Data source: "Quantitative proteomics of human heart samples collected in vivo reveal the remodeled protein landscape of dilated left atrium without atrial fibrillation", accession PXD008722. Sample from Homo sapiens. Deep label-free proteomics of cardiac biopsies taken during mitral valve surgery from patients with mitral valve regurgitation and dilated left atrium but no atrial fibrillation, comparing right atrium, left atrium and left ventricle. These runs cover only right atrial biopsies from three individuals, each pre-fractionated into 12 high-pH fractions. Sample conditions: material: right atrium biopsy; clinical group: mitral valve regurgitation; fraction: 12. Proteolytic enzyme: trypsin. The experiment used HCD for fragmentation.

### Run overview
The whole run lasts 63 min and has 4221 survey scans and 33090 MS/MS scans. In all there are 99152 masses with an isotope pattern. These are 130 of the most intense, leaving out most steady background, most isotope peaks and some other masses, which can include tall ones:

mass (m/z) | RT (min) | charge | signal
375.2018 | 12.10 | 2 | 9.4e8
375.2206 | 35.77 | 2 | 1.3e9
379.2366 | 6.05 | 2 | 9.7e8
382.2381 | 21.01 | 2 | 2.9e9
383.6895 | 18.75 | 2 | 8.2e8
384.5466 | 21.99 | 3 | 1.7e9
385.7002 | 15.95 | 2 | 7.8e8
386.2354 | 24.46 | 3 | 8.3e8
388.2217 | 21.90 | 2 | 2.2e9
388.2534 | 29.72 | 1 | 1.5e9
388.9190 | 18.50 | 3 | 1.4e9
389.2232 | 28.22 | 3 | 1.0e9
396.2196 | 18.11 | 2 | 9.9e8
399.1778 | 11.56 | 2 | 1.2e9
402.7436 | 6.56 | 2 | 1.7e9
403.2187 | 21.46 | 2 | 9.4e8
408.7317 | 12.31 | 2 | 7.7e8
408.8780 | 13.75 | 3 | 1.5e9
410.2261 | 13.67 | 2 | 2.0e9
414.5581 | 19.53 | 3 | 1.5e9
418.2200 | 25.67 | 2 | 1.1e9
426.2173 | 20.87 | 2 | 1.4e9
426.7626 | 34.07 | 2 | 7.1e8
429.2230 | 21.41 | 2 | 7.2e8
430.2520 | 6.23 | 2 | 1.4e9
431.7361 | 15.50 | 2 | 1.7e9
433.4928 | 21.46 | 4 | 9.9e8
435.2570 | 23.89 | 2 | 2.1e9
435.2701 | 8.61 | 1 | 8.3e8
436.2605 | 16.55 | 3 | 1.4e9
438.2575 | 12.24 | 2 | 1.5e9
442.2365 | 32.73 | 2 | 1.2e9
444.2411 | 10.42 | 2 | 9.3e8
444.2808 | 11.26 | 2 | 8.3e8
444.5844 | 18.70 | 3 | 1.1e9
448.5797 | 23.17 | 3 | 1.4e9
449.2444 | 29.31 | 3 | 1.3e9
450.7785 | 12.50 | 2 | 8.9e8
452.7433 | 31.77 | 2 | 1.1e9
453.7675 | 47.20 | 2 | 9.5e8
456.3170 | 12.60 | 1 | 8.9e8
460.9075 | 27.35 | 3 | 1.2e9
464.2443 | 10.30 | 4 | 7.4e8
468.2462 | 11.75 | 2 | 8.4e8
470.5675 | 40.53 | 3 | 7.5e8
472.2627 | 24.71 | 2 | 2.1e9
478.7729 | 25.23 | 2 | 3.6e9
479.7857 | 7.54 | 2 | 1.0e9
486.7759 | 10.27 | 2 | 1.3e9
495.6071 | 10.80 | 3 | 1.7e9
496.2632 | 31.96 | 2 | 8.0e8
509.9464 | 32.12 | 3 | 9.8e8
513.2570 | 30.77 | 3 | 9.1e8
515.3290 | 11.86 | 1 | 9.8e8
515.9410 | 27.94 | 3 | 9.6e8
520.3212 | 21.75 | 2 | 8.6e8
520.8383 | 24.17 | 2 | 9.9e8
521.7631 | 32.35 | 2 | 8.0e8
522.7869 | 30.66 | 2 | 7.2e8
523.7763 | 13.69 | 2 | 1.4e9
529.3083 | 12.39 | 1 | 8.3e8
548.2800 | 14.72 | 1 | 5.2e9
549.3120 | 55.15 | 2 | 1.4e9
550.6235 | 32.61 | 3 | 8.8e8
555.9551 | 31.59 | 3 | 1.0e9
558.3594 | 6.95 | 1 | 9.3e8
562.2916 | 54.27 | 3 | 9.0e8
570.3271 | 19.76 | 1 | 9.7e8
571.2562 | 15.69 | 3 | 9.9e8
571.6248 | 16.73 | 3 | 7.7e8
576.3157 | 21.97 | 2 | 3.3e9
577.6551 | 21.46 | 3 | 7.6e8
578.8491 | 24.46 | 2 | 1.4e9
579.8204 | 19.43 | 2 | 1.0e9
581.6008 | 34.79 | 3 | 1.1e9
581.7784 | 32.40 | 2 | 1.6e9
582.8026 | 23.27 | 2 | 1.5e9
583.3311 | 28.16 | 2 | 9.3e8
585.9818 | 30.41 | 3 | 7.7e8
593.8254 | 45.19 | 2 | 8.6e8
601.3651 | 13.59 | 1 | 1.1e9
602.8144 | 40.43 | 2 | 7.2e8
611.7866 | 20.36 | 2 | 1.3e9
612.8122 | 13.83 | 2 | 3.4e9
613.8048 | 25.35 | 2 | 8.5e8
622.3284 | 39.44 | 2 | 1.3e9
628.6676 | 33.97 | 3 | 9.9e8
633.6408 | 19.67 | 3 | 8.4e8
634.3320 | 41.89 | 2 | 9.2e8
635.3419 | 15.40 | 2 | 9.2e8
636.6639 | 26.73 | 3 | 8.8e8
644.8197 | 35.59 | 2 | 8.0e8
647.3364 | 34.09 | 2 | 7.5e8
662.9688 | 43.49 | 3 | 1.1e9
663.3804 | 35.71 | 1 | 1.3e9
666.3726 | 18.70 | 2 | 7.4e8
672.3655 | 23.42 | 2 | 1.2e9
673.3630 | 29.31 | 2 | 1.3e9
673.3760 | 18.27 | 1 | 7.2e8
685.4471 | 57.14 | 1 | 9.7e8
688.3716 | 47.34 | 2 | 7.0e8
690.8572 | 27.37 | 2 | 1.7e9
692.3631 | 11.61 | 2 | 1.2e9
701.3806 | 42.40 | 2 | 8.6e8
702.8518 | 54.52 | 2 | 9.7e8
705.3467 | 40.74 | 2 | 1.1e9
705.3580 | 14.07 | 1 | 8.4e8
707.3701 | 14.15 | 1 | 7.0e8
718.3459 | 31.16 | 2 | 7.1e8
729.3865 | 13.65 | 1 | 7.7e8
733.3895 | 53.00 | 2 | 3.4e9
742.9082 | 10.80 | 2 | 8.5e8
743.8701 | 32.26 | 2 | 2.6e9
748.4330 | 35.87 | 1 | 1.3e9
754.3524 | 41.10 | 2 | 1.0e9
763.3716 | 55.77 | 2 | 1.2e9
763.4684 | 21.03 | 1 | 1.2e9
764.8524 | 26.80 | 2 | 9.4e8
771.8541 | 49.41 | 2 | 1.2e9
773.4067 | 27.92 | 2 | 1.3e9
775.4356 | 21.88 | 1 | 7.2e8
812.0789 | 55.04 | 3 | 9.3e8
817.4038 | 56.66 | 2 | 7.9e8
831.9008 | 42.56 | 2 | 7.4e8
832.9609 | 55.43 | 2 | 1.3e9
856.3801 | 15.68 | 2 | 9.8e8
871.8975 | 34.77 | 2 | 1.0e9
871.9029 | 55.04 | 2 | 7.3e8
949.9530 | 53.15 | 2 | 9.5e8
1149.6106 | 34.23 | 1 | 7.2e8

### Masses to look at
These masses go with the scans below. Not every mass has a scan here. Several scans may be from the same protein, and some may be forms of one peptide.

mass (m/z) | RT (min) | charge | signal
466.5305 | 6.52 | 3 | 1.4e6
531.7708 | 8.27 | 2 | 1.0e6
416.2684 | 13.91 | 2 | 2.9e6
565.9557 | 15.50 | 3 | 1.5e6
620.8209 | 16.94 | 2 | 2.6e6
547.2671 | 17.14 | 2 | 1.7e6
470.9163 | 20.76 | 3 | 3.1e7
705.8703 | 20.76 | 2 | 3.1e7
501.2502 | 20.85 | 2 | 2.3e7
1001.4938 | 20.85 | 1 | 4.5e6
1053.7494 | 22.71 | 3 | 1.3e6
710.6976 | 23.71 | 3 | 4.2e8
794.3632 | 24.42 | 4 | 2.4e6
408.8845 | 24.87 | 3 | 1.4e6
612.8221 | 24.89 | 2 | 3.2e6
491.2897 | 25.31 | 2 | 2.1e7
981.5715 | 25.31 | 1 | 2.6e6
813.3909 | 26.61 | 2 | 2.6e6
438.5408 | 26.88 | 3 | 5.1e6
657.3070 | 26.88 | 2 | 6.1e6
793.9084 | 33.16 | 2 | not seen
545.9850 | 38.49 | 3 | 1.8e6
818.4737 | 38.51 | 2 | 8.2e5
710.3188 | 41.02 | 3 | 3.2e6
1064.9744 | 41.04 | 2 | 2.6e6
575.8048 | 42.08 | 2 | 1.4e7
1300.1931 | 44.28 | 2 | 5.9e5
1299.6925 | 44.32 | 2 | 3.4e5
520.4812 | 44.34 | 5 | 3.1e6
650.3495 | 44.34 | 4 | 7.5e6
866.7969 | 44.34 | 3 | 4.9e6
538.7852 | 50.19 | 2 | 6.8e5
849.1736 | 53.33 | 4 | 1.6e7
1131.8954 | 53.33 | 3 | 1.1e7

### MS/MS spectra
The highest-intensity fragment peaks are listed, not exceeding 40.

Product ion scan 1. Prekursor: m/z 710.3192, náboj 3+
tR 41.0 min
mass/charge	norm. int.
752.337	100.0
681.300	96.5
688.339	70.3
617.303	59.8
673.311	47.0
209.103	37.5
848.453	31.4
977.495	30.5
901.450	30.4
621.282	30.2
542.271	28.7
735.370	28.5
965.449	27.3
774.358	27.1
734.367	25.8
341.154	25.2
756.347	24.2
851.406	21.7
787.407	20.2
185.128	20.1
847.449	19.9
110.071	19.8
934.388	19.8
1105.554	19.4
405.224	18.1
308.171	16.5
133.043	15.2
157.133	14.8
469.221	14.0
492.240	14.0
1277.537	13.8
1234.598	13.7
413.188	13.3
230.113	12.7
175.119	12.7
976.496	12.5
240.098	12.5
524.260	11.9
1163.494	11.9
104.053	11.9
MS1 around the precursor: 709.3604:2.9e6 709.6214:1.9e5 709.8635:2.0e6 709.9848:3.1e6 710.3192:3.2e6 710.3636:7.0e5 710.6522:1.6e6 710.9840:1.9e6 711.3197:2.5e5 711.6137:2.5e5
Assignments: 175.119: y1, 469.221: y3, 681.300: y5, 341.154: y5^2+, 752.337: y6, 851.406: y7, 965.449: y8, 209.103: b2, 308.171: b3, 542.271: b5, 673.311: b6, 774.358: b7, 934.388: b8, 1163.494: b10, 1277.537: b11, 405.224: y3-64, 617.303: y5-64, 688.339: y6-64, 787.407: y7-64, 901.450: y8-64, 524.260: b5-18, 756.347: b7-18, 230.113: internal TQ, 104.053: M immonium, 110.071: H immonium, 133.043: C(cam) immonium
Likeliest peptide: HAVSFMTC[Carbamidomethyl]TQNVAPDM[Oxidation]FR selected as M+1
Probability correct: 99%

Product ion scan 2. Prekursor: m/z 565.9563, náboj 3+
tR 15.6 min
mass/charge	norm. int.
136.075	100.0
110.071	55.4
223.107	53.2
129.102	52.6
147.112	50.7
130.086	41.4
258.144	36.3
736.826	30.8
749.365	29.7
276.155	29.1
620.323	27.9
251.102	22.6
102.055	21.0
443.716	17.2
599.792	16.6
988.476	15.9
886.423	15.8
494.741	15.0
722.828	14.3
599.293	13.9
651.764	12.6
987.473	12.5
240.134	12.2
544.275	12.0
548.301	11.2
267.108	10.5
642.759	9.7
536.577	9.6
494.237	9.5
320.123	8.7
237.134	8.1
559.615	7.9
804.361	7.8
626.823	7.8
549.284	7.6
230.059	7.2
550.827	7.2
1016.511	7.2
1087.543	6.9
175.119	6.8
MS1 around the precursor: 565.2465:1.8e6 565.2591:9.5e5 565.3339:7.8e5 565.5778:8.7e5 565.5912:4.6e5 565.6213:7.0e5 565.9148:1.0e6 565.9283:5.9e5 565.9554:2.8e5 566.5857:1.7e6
Assignments: 147.112: y1, 276.155: y2, 1016.511: y8, 626.823: y10^2+, 129.102: y1-18, 130.086: y1-17, 258.144: y2-18, 549.284: y9-18^2+, 102.055: a1, 559.615: precursor-18^3+, 237.134: internal VH, 110.071: H immonium, 136.075: Y immonium
Likeliest peptide: EDVVHVHKYNPTEK selected as M+1
Probability correct: 70%

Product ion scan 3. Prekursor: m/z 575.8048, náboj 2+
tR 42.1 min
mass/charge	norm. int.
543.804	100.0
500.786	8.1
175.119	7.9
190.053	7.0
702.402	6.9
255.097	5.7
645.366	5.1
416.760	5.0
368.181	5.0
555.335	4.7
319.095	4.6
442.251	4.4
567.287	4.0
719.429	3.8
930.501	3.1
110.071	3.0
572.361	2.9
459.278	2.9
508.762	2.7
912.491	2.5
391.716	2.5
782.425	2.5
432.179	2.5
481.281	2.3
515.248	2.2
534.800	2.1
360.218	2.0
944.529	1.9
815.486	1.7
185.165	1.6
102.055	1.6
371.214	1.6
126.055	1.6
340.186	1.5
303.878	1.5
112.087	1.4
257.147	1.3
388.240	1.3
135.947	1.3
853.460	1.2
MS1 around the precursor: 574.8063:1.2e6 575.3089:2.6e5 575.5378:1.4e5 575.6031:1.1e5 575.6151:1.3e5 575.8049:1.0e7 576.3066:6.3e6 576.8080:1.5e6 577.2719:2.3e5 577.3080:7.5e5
Assignments: 175.119: y1, 388.240: y3, 459.278: y4, 572.361: y5, 719.429: y6, 360.218: y6^2+, 416.760: y7^2+, 481.281: y8^2+, 190.053: b1, 319.095: b2, 432.179: b3, 371.214: y3-17, 442.251: y4-17, 555.335: y5-17, 702.402: y6-17, 815.486: y7-17, 944.529: y8-17, 255.097: b2-64, 368.181: b3-64, 515.248: b4-64, 912.491: b8-64, 543.804: precursor-64^2+, 567.287: precursor-17^2+, 102.055: E immonium, 112.087: R-17 immonium
Likeliest peptide: [Acetyl]-M[Oxidation]ELFLAGRR
Probability correct: 99%

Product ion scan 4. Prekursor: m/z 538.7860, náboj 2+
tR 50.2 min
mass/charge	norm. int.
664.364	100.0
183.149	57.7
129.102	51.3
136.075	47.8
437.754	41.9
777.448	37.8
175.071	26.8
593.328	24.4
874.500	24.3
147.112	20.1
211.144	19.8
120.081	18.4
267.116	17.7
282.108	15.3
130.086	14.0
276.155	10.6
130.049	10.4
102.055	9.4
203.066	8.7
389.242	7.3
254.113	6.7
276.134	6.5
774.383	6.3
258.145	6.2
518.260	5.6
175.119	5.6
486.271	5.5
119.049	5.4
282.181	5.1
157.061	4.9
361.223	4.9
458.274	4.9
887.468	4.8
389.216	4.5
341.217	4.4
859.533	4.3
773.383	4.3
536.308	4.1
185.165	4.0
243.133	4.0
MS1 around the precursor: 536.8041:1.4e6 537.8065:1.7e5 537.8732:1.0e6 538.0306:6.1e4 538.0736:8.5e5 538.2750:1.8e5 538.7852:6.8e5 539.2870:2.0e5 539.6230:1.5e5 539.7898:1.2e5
Assignments: 147.112: y1, 276.155: y2, 389.242: y3, 536.308: y4, 593.328: y5, 664.364: y6, 777.448: y7, 874.500: y8, 437.754: y8^2+, 203.066: b2, 129.102: y1-18, 130.086: y1-17, 258.145: y2-18, 282.108: b3-18, 175.071: a2, 183.149: internal PI-28, 211.144: internal PI, 243.133: internal LQ[Deamidated], 276.134: internal AGF, 282.181: internal PIA, 389.216: internal IAGF, 486.271: internal PIAGF, 120.081: F immonium
Likeliest peptide: DSPIAGFLQ[Deamidated]K
Probability correct: 99%

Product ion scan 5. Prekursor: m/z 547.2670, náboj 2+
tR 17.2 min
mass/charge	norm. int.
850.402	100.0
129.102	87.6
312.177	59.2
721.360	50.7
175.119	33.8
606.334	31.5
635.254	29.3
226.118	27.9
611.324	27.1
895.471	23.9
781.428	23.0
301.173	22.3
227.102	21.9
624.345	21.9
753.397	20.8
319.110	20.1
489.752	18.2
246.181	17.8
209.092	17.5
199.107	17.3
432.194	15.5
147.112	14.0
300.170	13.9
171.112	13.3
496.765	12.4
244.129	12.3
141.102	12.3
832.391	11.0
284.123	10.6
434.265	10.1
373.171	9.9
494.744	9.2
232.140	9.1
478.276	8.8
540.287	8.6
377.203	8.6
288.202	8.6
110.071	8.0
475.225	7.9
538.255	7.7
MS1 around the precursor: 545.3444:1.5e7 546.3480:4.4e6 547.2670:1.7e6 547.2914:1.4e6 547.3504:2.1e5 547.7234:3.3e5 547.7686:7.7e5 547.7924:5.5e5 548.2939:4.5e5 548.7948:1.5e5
Assignments: 175.119: y1, 288.202: y2, 478.276: y3, 606.334: y4, 721.360: y5, 850.402: y6, 489.752: y7^2+, 244.129: b2, 373.171: b3, 832.391: y6-18, 226.118: b2-18, 227.102: b2-17, 538.255: precursor-18^2+
Likeliest peptide: DKEDQW[Trp->Kynurenin]IR
Probability correct: 90%

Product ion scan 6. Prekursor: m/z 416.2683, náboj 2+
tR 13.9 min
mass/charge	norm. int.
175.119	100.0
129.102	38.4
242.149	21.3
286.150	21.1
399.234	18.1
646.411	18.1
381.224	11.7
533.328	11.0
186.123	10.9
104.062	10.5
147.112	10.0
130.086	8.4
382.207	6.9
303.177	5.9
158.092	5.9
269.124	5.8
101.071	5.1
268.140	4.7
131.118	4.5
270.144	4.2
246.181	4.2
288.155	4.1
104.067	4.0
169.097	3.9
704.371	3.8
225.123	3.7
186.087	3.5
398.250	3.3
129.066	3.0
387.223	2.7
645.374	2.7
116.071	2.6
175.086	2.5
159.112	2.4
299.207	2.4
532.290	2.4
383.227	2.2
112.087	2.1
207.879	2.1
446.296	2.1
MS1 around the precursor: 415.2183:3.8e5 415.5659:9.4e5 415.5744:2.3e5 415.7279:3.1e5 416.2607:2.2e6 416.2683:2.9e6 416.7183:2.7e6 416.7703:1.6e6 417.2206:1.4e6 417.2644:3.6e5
Assignments: 147.112: y1, 246.181: y2, 446.296: y4, 533.328: y5, 646.411: y6, 186.123: b2, 299.207: b3, 129.102: y1-18, 130.086: y1-17, 169.097: b2-17
Likeliest peptide: GKISSLVK
Probability correct: 99%

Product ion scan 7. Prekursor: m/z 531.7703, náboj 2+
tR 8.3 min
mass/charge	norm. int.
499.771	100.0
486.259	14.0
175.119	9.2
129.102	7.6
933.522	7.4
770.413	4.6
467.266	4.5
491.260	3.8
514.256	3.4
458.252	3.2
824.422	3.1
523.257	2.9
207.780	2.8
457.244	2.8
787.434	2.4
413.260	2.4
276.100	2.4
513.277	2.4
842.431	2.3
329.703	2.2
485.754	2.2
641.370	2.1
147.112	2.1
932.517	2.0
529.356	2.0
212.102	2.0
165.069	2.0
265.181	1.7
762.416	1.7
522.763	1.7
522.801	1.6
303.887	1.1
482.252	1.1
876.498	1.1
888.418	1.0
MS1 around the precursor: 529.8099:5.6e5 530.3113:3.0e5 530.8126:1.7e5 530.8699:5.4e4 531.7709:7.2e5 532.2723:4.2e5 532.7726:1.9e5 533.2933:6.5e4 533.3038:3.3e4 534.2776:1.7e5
Assignments: 175.119: y1, 529.356: y4, 265.181: y4^2+, 329.703: y5^2+, 787.434: y6, 458.252: y7^2+, 276.100: b2, 888.418: b7, 413.260: y3-17, 641.370: y5-17, 770.413: y6-17, 212.102: b2-64, 824.422: b7-64, 499.771: precursor-64^2+, 522.763: precursor-18^2+, 523.257: precursor-17^2+
Likeliest peptide: M[Oxidation]QEEVVRR
Probability correct: 99%

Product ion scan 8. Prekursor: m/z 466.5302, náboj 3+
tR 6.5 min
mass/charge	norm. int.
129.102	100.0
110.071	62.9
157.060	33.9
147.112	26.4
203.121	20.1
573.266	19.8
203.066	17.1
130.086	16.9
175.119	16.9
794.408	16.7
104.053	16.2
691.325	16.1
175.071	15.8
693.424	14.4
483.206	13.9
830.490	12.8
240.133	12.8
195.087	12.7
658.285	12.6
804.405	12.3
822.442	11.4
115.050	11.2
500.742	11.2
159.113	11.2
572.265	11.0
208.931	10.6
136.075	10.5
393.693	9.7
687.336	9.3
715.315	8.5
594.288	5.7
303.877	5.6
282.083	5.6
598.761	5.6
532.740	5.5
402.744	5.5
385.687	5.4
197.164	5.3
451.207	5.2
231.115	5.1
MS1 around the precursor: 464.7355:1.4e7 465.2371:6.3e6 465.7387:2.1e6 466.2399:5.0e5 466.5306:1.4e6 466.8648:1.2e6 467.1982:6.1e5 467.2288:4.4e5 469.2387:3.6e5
Assignments: 147.112: y1, 687.336: y5, 483.206: y7^2+, 532.740: y8^2+, 203.066: b2, 129.102: y1-18, 130.086: y1-17, 451.207: y7-64^2+, 500.742: y8-64^2+, 175.071: a2, 104.053: M immonium, 110.071: H immonium
Likeliest peptide: SDMVMM[Oxidation]HEHHK
Probability correct: 55%
Other contenders: SDMVM[Oxidation]MHEHHK [40%]

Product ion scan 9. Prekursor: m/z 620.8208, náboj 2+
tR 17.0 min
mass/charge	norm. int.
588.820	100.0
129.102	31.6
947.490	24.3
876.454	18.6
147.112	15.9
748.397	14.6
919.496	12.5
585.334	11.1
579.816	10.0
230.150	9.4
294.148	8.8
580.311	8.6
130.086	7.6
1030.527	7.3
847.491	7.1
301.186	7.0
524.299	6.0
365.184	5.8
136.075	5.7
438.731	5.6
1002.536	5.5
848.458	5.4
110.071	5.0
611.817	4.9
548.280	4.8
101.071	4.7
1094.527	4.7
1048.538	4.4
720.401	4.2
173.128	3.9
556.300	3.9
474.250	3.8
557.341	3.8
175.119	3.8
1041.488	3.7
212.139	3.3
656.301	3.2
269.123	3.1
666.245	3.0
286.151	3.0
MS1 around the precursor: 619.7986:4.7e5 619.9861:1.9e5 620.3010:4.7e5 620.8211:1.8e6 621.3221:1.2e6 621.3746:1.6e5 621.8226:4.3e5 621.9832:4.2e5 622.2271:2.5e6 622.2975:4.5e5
Assignments: 147.112: y1, 294.148: y2, 365.184: y3, 656.301: y5, 556.300: y9^2+, 286.151: b2, 585.334: b5, 748.397: b6, 876.454: b7, 438.731: b7^2+, 947.490: b8, 474.250: b8^2+, 1094.527: b9, 129.102: y1-18, 130.086: y1-17, 230.150: y2-64, 301.186: y3-64, 524.299: y9-64^2+, 269.123: b2-17, 1030.527: b9-64, 557.341: a5, 720.401: a6, 848.458: a7, 919.496: a8, 588.820: precursor-64^2+, 611.817: precursor-18^2+, 101.071: Q immonium, 136.075: Y immonium
Likeliest peptide: ERLSVYQAM[Oxidation]K
Probability correct: 99%

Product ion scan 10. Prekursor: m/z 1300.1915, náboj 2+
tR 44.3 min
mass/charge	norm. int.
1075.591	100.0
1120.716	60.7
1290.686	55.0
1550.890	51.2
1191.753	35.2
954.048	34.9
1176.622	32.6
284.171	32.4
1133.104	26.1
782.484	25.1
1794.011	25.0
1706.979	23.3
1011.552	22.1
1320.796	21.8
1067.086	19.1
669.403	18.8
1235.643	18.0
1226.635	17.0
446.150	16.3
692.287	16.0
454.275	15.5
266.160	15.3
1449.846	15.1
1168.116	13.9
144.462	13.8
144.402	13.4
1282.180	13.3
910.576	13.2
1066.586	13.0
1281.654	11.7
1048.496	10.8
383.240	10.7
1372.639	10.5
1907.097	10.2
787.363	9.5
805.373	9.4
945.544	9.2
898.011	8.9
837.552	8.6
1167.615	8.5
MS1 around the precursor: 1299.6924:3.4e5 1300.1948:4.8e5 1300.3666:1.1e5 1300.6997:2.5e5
Assignments: 284.171: y2, 383.240: y3, 454.275: y4, 669.403: y6, 782.484: y7, 910.576: y8, 1120.716: y10, 1191.753: y11, 1320.796: y12, 1449.846: y13, 1550.890: y14, 1706.979: y16, 1794.011: y17, 1907.097: y18, 954.048: y18^2+, 1011.552: y19^2+, 1075.591: y21^2+, 1133.104: y22^2+, 1176.622: y23^2+, 692.287: b7, 805.373: b8, 1048.496: b11, 1226.635: b24^2+, 266.160: y2-18, 945.544: y18-17^2+, 1066.586: y21-18^2+, 1067.086: y21-17^2+, 1167.615: y23-18^2+, 1168.116: y23-17^2+, 787.363: b8-18, 1290.686: precursor-18^2+
Likeliest peptide: VFSN[Deamidated]GADLSGVTEEAPLKLSKAVHK selected as M+1
Probability correct: 90%

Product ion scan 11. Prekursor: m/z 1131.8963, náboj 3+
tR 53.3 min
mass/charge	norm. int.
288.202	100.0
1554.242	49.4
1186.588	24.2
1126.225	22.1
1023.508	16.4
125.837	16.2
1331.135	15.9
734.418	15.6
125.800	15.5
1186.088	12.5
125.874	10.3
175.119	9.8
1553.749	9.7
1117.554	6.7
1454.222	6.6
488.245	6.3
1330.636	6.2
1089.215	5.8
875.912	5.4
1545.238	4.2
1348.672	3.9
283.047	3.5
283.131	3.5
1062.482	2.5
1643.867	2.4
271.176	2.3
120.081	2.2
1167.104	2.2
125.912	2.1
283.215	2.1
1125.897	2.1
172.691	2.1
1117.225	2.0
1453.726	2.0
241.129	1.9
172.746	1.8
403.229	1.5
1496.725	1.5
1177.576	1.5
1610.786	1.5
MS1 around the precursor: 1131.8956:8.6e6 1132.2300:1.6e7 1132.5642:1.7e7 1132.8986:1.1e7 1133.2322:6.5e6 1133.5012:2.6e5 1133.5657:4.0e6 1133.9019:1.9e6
Assignments: 175.119: y1, 288.202: y2, 403.229: y3, 734.418: y6, 1023.508: y9, 1348.672: y12, 1643.867: y15, 1453.726: y26^2+, 488.245: b4, 1062.482: b9, 875.912: b15^2+, 1186.088: b21^2+, 1330.636: b24^2+, 1553.749: b28^2+, 271.176: y2-17, 1177.576: b21-17^2+, 1545.238: b28-17^2+, 1125.897: precursor-18^3+, 1126.225: precursor-17^3+, 120.081: F immonium, 1186.588: b21^2+ 13C, 1331.135: b24^2+ 13C, 1454.222: y26^2+ 13C
Likeliest peptide: ETTRPFSNEC[Carbamidomethyl]LGTTRPVVPIDSSDFALDIR
Probability correct: 90%

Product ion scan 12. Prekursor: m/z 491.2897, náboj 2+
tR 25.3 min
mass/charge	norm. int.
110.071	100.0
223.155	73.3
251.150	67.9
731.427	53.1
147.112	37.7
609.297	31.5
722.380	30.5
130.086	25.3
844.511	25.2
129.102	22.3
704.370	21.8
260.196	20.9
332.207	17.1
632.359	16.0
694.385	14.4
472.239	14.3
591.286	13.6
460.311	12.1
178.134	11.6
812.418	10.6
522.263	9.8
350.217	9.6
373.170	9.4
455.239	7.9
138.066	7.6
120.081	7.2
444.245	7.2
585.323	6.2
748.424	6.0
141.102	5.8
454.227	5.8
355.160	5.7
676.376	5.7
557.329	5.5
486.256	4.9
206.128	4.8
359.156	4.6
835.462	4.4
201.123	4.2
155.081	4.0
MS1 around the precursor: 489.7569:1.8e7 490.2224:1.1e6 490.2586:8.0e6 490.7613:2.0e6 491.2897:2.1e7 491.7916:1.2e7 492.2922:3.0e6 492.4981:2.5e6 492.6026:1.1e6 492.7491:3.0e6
Assignments: 147.112: y1, 260.196: y2, 460.311: y4, 632.359: y6, 731.427: y7, 844.511: y8, 251.150: b2, 350.217: b3, 522.263: b5, 609.297: b6, 722.380: b7, 835.462: b8, 129.102: y1-18, 130.086: y1-17, 557.329: y5-18, 332.207: b3-18, 591.286: b6-18, 704.370: b7-18, 223.155: a2, 694.385: a7, 201.123: internal SL, 359.156: internal VGDS, 373.170: internal GDSL, 110.071: H immonium
Likeliest peptide: HLVGDSLIK
Probability correct: 99%

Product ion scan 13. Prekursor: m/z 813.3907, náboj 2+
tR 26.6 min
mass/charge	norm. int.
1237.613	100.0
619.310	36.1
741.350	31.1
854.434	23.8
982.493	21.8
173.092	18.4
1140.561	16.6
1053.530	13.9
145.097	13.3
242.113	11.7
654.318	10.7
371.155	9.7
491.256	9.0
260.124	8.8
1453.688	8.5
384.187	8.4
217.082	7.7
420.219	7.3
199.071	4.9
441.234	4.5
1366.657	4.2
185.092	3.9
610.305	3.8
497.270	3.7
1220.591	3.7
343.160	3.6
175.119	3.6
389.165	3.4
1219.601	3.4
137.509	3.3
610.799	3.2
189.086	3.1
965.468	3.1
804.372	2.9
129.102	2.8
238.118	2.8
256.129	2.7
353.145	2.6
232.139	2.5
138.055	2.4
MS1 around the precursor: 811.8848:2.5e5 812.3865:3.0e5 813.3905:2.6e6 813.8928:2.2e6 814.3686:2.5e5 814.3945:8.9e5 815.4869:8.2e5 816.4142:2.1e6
Assignments: 175.119: y1, 232.139: y2, 420.219: y4, 491.256: y5, 654.318: y6, 741.350: y7, 854.434: y8, 982.493: y9, 1053.530: y10, 1140.561: y11, 1237.613: y12, 619.310: y12^2+, 1366.657: y13, 1453.688: y14, 173.092: b2, 260.124: b3, 389.165: b4, 965.468: y9-17, 1219.601: y12-18, 1220.591: y12-17, 610.305: y12-18^2+, 610.799: y12-17^2+, 242.113: b3-18, 371.155: b4-18, 145.097: a2, 185.092: internal PS, 189.086: internal ST, 199.071: internal SE-18, 217.082: internal SE, 238.118: internal PSA-18, 256.129: internal PSA, 384.187: internal PSAQ, 497.270: internal PSAQL
Likeliest peptide: TASEPSAQLSYASTGR
Probability correct: 99%

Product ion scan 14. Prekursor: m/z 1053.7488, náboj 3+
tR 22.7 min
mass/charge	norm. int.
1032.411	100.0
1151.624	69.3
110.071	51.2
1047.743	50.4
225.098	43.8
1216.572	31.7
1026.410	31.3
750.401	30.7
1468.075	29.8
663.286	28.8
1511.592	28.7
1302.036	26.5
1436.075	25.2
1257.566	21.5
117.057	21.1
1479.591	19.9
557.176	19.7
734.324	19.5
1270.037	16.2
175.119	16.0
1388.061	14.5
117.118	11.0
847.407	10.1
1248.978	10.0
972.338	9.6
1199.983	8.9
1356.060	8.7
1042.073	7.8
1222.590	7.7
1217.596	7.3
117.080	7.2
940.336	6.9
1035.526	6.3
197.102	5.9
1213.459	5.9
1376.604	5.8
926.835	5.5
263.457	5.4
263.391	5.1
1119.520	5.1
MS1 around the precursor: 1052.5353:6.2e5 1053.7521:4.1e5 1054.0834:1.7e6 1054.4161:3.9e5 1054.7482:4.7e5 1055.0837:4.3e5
Assignments: 175.119: y1, 663.286: y6, 734.324: y7, 847.407: y8, 1119.520: y11, 1216.572: y12, 1376.604: y13, 1199.983: y21^2+, 1302.036: y23^2+, 1388.061: y25^2+, 1468.075: y26^2+, 1511.592: y27^2+, 225.098: b2, 557.176: b5, 972.338: b16^2+, 1213.459: b21^2+, 1248.978: b22^2+, 1270.037: y23-64^2+, 1356.060: y25-64^2+, 1436.075: y26-64^2+, 1479.591: y27-64^2+, 197.102: a2, 1032.411: precursor-64^3+, 1047.743: precursor-18^3+, 110.071: H immonium
Likeliest peptide: HSC[Carbamidomethyl]GDGFC[Carbamidomethyl]SRPNM[Oxidation]C[Carbamidomethyl]TC[Carbamidomethyl]PSGQIAPSC[Carbamidomethyl]GSR
Probability correct: 90%

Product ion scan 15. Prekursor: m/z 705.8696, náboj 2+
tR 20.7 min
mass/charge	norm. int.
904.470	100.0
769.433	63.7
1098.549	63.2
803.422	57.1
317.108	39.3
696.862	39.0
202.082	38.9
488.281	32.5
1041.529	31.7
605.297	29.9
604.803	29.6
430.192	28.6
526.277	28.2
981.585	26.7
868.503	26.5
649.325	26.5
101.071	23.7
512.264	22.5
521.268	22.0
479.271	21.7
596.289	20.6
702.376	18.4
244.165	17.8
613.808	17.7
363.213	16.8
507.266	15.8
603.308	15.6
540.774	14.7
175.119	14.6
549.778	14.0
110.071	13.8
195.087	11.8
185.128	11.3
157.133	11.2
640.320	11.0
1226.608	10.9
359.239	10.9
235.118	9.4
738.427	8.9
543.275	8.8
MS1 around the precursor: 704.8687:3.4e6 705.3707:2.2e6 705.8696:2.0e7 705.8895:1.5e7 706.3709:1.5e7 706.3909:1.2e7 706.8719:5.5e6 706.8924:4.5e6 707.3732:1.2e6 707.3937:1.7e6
Assignments: 175.119: y1, 359.239: y3, 488.281: y4, 603.308: y5, 702.376: y6, 803.422: y7, 904.470: y8, 1041.529: y9, 521.268: y9^2+, 1098.549: y10, 549.778: y10^2+, 1226.608: y11, 613.808: y11^2+, 649.325: y12^2+, 185.128: b2, 507.266: b5, 512.264: y9-18^2+, 540.774: y10-18^2+, 604.803: y11-18^2+, 605.297: y11-17^2+, 640.320: y12-18^2+, 157.133: a2, 479.271: a5, 696.862: precursor-18^2+, 195.087: internal GH, 101.071: Q immonium, 110.071: H immonium
Likeliest peptide: LAQGHTTVDELAR
Probability correct: 99%
Apparently also in the isolation window: NSDIIVPHKYPK, charge 2, m/z 705.89; its peaks: 202.082: b2, 244.165: y2, 317.108: b3, 430.192: b4, 543.275: b5, 769.433: y6, 868.503: y7, 981.585: y8

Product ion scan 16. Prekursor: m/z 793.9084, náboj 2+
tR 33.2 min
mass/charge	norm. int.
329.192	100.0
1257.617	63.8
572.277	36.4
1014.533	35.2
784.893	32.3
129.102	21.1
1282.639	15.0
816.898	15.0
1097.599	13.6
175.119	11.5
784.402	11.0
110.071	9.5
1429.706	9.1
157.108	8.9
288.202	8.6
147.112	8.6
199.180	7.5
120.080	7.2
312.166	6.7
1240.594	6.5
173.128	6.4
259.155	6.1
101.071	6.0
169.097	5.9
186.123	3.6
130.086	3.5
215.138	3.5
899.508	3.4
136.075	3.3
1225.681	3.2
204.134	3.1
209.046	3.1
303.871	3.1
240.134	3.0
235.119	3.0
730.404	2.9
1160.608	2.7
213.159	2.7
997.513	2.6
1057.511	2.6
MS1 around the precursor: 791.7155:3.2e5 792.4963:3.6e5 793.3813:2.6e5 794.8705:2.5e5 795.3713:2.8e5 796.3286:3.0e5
Assignments: 175.119: y1, 329.192: y3, 572.277: y5, 1282.639: y13, 1429.706: y14, 899.508: b9, 1014.533: b10, 1257.617: b12, 157.108: y1-18, 312.166: y3-17, 997.513: b10-17, 1240.594: b12-17, 784.402: precursor-18^2+, 784.893: precursor-17^2+, 101.071: Q immonium, 120.080: F immonium
Likeliest peptide: RFPGSLAAVDQDGPR selected as M+1
Probability correct: 90%

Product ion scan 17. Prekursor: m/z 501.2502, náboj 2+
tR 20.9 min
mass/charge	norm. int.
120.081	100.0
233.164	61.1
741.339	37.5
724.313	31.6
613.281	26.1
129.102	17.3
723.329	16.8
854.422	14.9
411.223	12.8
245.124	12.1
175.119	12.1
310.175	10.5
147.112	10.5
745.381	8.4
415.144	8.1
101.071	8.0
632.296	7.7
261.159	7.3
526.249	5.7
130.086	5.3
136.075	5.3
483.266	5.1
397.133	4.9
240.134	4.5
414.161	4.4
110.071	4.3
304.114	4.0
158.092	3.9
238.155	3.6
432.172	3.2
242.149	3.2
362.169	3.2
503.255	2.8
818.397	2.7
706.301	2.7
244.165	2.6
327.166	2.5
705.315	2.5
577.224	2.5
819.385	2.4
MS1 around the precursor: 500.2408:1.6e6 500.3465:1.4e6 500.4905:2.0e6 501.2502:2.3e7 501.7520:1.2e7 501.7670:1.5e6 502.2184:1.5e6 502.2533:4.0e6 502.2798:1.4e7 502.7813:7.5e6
Assignments: 147.112: y1, 310.175: y2, 411.223: y3, 526.249: y4, 613.281: y5, 741.339: y6, 854.422: y7, 261.159: b2, 129.102: y1-18, 130.086: y1-17, 723.329: y6-18, 724.313: y6-17, 362.169: y6-18^2+, 233.164: a2, 242.149: internal LQ, 304.114: internal SDT, 432.172: internal QSDT, 101.071: Q immonium, 120.081: F immonium, 136.075: Y immonium
Likeliest peptide: FLQSDTYK
Probability correct: 99%

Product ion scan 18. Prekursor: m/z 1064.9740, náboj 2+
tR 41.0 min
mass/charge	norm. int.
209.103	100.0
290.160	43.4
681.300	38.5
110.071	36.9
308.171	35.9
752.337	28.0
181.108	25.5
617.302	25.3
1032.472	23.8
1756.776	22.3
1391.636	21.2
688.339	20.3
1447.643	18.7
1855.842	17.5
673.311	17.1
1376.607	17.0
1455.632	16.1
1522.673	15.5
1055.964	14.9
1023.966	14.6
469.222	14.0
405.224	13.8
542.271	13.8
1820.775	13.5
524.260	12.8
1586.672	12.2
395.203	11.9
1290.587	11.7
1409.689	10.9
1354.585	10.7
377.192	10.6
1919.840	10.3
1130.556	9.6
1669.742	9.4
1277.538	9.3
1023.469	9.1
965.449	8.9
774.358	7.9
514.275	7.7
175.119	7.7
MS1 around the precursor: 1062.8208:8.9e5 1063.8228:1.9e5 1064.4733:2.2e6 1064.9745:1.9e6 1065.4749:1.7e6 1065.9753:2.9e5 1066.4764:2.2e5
Assignments: 175.119: y1, 469.222: y3, 681.300: y5, 752.337: y6, 965.449: y8, 1354.585: y11, 1455.632: y12, 1586.672: y13, 1820.775: y15, 1919.840: y16, 209.103: b2, 308.171: b3, 395.203: b4, 542.271: b5, 673.311: b6, 774.358: b7, 1277.538: b11, 1376.607: b12, 1447.643: b13, 405.224: y3-64, 617.302: y5-64, 688.339: y6-64, 1130.556: y10-64, 1290.587: y11-64, 1391.636: y12-64, 1522.673: y13-64, 1669.742: y14-64, 1756.776: y15-64, 1855.842: y16-64, 290.160: b3-18, 377.192: b4-18, 524.260: b5-18, 181.108: a2, 514.275: a5, 1032.472: precursor-64^2+, 1055.964: precursor-17^2+, 110.071: H immonium
Likeliest peptide: HAVSFMTC[Carbamidomethyl]TQNVAPDM[Oxidation]FR selected as M+1
Probability correct: 99%

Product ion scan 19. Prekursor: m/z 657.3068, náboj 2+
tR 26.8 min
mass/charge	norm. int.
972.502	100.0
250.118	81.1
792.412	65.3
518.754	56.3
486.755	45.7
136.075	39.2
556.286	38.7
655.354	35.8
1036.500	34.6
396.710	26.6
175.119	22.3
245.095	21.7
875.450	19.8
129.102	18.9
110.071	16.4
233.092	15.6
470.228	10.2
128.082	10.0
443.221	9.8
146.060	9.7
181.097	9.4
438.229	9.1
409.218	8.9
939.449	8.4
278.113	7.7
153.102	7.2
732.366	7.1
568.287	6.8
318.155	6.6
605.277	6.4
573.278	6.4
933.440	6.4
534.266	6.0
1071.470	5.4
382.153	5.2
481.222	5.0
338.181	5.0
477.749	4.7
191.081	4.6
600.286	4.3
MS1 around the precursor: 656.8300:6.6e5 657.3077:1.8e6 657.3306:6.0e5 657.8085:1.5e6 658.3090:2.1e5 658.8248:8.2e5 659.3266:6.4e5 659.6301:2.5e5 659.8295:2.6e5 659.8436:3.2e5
Assignments: 175.119: y1, 338.181: y2, 409.218: y3, 556.286: y4, 655.354: y5, 792.412: y6, 396.710: y6^2+, 939.449: y7, 470.228: y7^2+, 1036.500: y8, 518.754: y8^2+, 600.286: y9^2+, 278.113: b2, 875.450: y7-64, 438.229: y7-64^2+, 972.502: y8-64, 486.755: y8-64^2+, 568.287: y9-64^2+, 250.118: a2, 245.095: internal PM[Oxidation], 382.153: internal PM[Oxidation]H, 481.222: internal PM[Oxidation]HV, 110.071: H immonium, 136.075: Y immonium
Likeliest peptide: NYPM[Oxidation]HVFAYR
Probability correct: 99%

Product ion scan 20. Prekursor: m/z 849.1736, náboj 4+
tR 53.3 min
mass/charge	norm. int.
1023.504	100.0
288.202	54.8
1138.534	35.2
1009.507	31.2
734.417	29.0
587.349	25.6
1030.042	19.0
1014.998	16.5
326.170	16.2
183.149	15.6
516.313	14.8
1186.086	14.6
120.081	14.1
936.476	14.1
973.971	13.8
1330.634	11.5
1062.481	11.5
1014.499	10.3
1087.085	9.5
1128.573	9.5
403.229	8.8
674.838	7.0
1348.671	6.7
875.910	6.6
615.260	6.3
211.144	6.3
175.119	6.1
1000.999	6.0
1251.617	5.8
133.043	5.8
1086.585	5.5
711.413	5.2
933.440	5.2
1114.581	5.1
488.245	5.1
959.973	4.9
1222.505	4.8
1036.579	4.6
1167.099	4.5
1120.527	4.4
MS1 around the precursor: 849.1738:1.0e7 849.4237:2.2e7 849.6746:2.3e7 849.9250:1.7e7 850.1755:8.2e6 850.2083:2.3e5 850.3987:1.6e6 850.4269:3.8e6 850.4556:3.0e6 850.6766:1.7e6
Same neutral mass as scan 11, at another charge and at about the same time. Shared peaks include that scan's b21^2+, b24^2+, y1, y2, y3, y6, y9 and y12.
Assignments: 175.119: y1, 288.202: y2, 403.229: y3, 516.313: y4, 587.349: y5, 734.417: y6, 936.476: y8, 1023.504: y9, 1138.534: y10, 1251.617: y11, 1348.671: y12, 674.838: y12^2+, 1030.042: y19^2+, 1086.585: y20^2+, 488.245: b4, 933.440: b8, 1062.481: b9, 1222.505: b10, 875.910: b15^2+, 973.971: b17^2+, 1128.573: b20^2+, 1186.086: b21^2+, 1330.634: b24^2+, 1120.527: y10-18, 1014.499: b18-18^2+, 1014.998: b18-17^2+, 183.149: internal PI-28, 211.144: internal PI, 326.170: internal PID, 615.260: internal PIDSSD, 120.081: F immonium, 133.043: C(cam) immonium, 1087.085: y20^2+ 13C
Likeliest peptide: ETTRPFSNEC[Carbamidomethyl]LGTTRPVVPIDSSDFALDIR
Probability correct: 99%

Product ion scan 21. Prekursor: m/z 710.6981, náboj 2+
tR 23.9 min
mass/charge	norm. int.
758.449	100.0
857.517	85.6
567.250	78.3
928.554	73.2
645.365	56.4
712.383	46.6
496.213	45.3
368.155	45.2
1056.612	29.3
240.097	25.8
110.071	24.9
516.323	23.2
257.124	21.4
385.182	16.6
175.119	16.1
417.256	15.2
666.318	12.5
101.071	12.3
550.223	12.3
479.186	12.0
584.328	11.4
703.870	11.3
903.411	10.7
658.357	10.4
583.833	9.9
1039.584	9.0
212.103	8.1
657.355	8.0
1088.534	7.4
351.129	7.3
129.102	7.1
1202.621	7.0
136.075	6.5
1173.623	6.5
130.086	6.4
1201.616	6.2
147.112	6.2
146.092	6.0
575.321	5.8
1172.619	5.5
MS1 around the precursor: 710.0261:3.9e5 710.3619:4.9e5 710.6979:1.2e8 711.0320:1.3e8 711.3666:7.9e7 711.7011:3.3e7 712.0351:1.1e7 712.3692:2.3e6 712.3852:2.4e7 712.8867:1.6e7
Assignments: none made
Likeliest peptide: unidentified

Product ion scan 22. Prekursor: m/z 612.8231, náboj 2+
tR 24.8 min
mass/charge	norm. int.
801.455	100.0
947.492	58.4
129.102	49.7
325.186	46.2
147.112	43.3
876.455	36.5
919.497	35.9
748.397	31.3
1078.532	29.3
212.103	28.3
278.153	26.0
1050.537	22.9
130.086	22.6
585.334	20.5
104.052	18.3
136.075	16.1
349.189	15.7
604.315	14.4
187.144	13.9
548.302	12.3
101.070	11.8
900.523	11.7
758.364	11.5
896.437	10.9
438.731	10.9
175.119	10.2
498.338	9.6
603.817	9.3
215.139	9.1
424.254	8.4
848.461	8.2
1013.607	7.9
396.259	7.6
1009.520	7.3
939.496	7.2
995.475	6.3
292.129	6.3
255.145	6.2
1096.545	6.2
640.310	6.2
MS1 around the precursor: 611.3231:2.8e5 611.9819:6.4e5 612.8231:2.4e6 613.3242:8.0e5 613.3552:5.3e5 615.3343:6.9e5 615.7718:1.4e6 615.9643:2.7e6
Against scan 9, this peptide measures about 16.00 Da lighter. The peaks in common include that scan's b5, b6, b7, b7^2+, b8 and y1. Shifted by that mass, divided by the ion's charge: that scan's b9 to 1078.532, y2 to 278.153, y3 to 349.189, y5 to 640.310, y9^2+ to 548.302.
Assignments: 147.112: y1, 278.153: y2, 349.189: y3, 640.310: y5, 939.496: y8, 548.302: y9^2+, 585.334: b5, 748.397: b6, 876.455: b7, 438.731: b7^2+, 947.492: b8, 1078.532: b9, 129.102: y1-18, 130.086: y1-17, 848.461: a7, 919.497: a8, 1050.537: a9, 603.817: precursor-18^2+, 604.315: precursor-17^2+, 292.129: internal YQ, 101.070: Q immonium, 104.052: M immonium, 136.075: Y immonium
Likeliest peptide: ERLSVYQAMK
Probability correct: 99%

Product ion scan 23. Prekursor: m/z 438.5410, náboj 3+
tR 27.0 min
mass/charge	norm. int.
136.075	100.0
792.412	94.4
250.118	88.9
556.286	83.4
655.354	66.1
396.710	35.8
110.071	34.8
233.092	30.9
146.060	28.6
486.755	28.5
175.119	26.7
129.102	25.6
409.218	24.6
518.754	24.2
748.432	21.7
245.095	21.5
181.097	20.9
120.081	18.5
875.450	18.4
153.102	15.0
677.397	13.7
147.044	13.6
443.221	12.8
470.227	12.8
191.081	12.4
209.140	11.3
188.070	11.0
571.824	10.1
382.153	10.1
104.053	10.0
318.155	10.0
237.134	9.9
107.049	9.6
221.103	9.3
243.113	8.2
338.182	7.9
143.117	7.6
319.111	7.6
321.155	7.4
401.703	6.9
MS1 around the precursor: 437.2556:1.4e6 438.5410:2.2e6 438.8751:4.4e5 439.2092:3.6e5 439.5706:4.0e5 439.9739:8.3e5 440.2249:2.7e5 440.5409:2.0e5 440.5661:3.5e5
The same neutral mass as scan 19, at another charge and at about the same time. The peaks in common include that scan's y2, y3, y4, y5, y6, y6^2+, y7^2+ and y8^2+.
Assignments: 175.119: y1, 338.182: y2, 409.218: y3, 556.286: y4, 655.354: y5, 792.412: y6, 396.710: y6^2+, 470.227: y7^2+, 518.754: y8^2+, 321.155: y2-17, 875.450: y7-64, 486.755: y8-64^2+, 250.118: a2, 209.140: internal HV-28, 237.134: internal HV, 245.095: internal PM[Oxidation], 382.153: internal PM[Oxidation]H, 104.053: M immonium, 110.071: H immonium, 120.081: F immonium, 136.075: Y immonium
Likeliest peptide: NYPM[Oxidation]HVFAYR
Probability correct: 99%

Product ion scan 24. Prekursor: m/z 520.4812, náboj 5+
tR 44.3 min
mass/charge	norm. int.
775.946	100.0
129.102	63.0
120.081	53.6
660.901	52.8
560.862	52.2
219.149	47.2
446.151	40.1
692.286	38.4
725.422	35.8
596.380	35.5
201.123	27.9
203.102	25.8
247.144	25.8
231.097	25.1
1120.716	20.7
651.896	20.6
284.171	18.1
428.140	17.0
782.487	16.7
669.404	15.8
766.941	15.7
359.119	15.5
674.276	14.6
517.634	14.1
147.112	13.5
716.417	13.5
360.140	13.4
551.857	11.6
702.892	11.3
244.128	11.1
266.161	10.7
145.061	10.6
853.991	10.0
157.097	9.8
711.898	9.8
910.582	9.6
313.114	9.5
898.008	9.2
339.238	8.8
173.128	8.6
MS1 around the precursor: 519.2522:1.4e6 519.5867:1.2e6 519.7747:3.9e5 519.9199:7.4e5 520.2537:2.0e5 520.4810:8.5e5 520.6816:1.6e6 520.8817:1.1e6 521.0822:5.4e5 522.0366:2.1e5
Assignments: 147.112: y1, 284.171: y2, 669.404: y6, 782.487: y7, 910.582: y8, 1120.716: y10, 560.862: y10^2+, 596.380: y11^2+, 660.901: y12^2+, 725.422: y13^2+, 775.946: y14^2+, 517.634: y14^3+, 853.991: y16^2+, 247.144: b2, 692.286: b7, 129.102: y1-18, 266.161: y2-18, 551.857: y10-18^2+, 651.896: y12-18^2+, 716.417: y13-18^2+, 766.941: y14-18^2+, 674.276: b7-18, 219.149: a2, 145.061: internal SG, 157.097: internal GV, 173.128: internal LS-28, 201.123: internal LS, 203.102: internal TE-28, 231.097: internal TE, 244.128: internal SGV, 339.238: internal PLK, 359.119: internal N[Deamidated]GAD, 360.140: internal TEE, 120.081: F immonium
Likeliest peptide: VFSN[Deamidated]GADLSGVTEEAPLKLSKAVHK
Probability correct: 90%

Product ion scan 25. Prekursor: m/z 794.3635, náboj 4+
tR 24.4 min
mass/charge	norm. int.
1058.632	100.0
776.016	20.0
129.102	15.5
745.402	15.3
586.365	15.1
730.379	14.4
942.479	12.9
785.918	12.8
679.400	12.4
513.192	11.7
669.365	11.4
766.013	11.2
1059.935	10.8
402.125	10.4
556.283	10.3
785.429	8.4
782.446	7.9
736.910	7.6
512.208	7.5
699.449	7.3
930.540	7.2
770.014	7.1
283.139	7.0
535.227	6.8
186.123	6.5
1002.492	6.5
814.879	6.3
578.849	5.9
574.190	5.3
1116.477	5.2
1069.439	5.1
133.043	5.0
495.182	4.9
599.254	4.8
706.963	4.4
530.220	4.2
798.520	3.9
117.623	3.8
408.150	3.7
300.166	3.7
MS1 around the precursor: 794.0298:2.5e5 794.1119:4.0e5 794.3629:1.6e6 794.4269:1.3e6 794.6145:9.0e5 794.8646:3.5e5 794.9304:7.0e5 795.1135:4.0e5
Assignments: 556.283: y5, 669.365: y6, 782.446: y7, 942.479: y8, 814.879: y15^2+, 1069.439: b9, 535.227: b9^2+, 599.254: b10^2+, 1059.935: b19^2+, 706.963: b19^3+, 1116.477: b20^2+, 129.102: y1-18, 133.043: C(cam) immonium
Likeliest peptide: VRSHAC[Carbamidomethyl]ENDQYGKPGGC[Carbamidomethyl]SDIC[Carbamidomethyl]LLANSHK selected as M+1
Probability correct: 90%

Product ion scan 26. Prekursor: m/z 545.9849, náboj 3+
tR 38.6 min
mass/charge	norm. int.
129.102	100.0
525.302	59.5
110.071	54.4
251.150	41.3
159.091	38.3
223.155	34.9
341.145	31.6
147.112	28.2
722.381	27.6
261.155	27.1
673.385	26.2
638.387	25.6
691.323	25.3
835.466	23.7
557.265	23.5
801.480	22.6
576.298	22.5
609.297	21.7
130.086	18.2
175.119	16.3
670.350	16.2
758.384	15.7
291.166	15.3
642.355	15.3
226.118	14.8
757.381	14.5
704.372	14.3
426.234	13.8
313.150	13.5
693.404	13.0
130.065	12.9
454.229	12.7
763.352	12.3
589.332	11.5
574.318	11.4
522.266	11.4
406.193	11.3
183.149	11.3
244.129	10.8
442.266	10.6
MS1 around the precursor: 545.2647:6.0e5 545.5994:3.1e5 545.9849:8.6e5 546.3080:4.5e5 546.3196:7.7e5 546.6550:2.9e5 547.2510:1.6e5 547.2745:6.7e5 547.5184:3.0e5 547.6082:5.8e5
Relative to scan 12, this peptide measures about 654.37 Da heavier. Recurring here: scan 12's b2, b5, b6, b7, b8 and y1.
Assignments: 147.112: y1, 261.155: y2, 574.318: y5, 673.385: y6, 801.480: y7, 693.404: y13^2+, 251.150: b2, 522.266: b5, 609.297: b6, 722.381: b7, 835.466: b8, 589.332: b11^2+, 129.102: y1-18, 130.086: y1-17, 244.129: y2-17, 442.266: y4-17, 704.372: b7-18, 223.155: a2, 110.071: H immonium
Likeliest peptide: HLVGDSLIKVDVVNK
Probability correct: 99%

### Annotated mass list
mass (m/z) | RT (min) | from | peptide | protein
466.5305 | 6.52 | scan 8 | SDMVMM[Oxidation]HEHHK (site uncertain) | PAM
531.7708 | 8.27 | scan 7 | M[Oxidation]QEEVVRR | PLEC
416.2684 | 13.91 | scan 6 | GKISSLVK | EXOC4
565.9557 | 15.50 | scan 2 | EDVVHVHKYNPTEK selected as M+1 (uncertain) | PAM, if the peptide is right
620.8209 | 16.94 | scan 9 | ERLSVYQAM[Oxidation]K | PLEC
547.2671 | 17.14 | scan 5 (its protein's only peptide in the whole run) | DKEDQW[Trp->Kynurenin]IR | ADI1 (rests on one peptide)
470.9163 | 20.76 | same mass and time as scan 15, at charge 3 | LAQGHTTVDELAR | PLEC
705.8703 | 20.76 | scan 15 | LAQGHTTVDELAR | PLEC
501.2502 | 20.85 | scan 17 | FLQSDTYK | BCO2
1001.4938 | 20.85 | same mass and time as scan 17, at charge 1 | FLQSDTYK | BCO2
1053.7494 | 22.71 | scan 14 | HSC[Carbamidomethyl]GDGFC[Carbamidomethyl]SRPNM[Oxidation]C[Carbamidomethyl]TC[Carbamidomethyl]PSGQIAPSC[Carbamidomethyl]GSR | FBN1
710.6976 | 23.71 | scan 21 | unlabelled | -
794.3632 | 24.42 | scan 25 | VRSHAC[Carbamidomethyl]ENDQYGKPGGC[Carbamidomethyl]SDIC[Carbamidomethyl]LLANSHK selected as M+1 | LRP1
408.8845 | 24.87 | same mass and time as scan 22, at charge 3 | ERLSVYQAMK | PLEC
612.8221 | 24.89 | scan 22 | ERLSVYQAMK | PLEC
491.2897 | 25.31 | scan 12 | HLVGDSLIK | BCO2
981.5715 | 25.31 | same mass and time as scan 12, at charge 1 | HLVGDSLIK | BCO2
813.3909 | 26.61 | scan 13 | TASEPSAQLSYASTGR | EXOC4
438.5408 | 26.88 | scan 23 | NYPM[Oxidation]HVFAYR | PAM
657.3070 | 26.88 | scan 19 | NYPM[Oxidation]HVFAYR | PAM
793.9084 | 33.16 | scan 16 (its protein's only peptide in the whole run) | RFPGSLAAVDQDGPR selected as M+1 | NUDT14 (rests on one peptide)
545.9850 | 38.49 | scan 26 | HLVGDSLIKVDVVNK | BCO2
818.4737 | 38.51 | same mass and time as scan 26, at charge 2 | HLVGDSLIKVDVVNK | BCO2
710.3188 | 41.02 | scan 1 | HAVSFMTC[Carbamidomethyl]TQNVAPDM[Oxidation]FR selected as M+1 | PAM
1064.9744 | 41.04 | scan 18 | HAVSFMTC[Carbamidomethyl]TQNVAPDM[Oxidation]FR selected as M+1 | PAM
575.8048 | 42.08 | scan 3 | [Acetyl]-M[Oxidation]ELFLAGRR | DCXR
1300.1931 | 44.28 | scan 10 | VFSN[Deamidated]GADLSGVTEEAPLKLSKAVHK selected as M+1 | SERPINA1
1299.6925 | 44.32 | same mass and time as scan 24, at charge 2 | VFSN[Deamidated]GADLSGVTEEAPLKLSKAVHK | SERPINA1
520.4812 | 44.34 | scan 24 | VFSN[Deamidated]GADLSGVTEEAPLKLSKAVHK | SERPINA1
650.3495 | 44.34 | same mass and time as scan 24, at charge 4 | VFSN[Deamidated]GADLSGVTEEAPLKLSKAVHK | SERPINA1
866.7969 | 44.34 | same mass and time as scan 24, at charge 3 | VFSN[Deamidated]GADLSGVTEEAPLKLSKAVHK | SERPINA1
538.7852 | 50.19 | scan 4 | DSPIAGFLQ[Deamidated]K | MCEE
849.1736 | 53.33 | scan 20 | ETTRPFSNEC[Carbamidomethyl]LGTTRPVVPIDSSDFALDIR | PAM
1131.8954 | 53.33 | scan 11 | ETTRPFSNEC[Carbamidomethyl]LGTTRPVVPIDSSDFALDIR | PAM

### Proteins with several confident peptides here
- Scans 1, 8, 11, 18, 19, 20 and 23: 4 peptides of Peptidyl-glycine alpha-amidating monooxygenase (PAM, P19021). These scans cover residues 33-62, 226-235, 322-339 and 353-363 of its 973 residues. Scan 2 may belong here too.
- Scans 6 and 13: 2 peptides of Exocyst complex component 4 (EXOC4, Q96A65). These scans cover residues 216-223 and 408-423 of its 974 residues.
- Scans 7, 9, 15 and 22: 3 peptides of Plectin (PLEC, Q15149). These scans cover residues 1534-1541, 2809-2821 and 4082-4091 of its 4684 residues.
- Scans 12, 17 and 26: 3 peptides of Carotenoid-cleaving dioxygenase, mitochondrial (BCO2, Q9BYV7). These scans cover residues 125-132 and 488-502 of its 579 residues.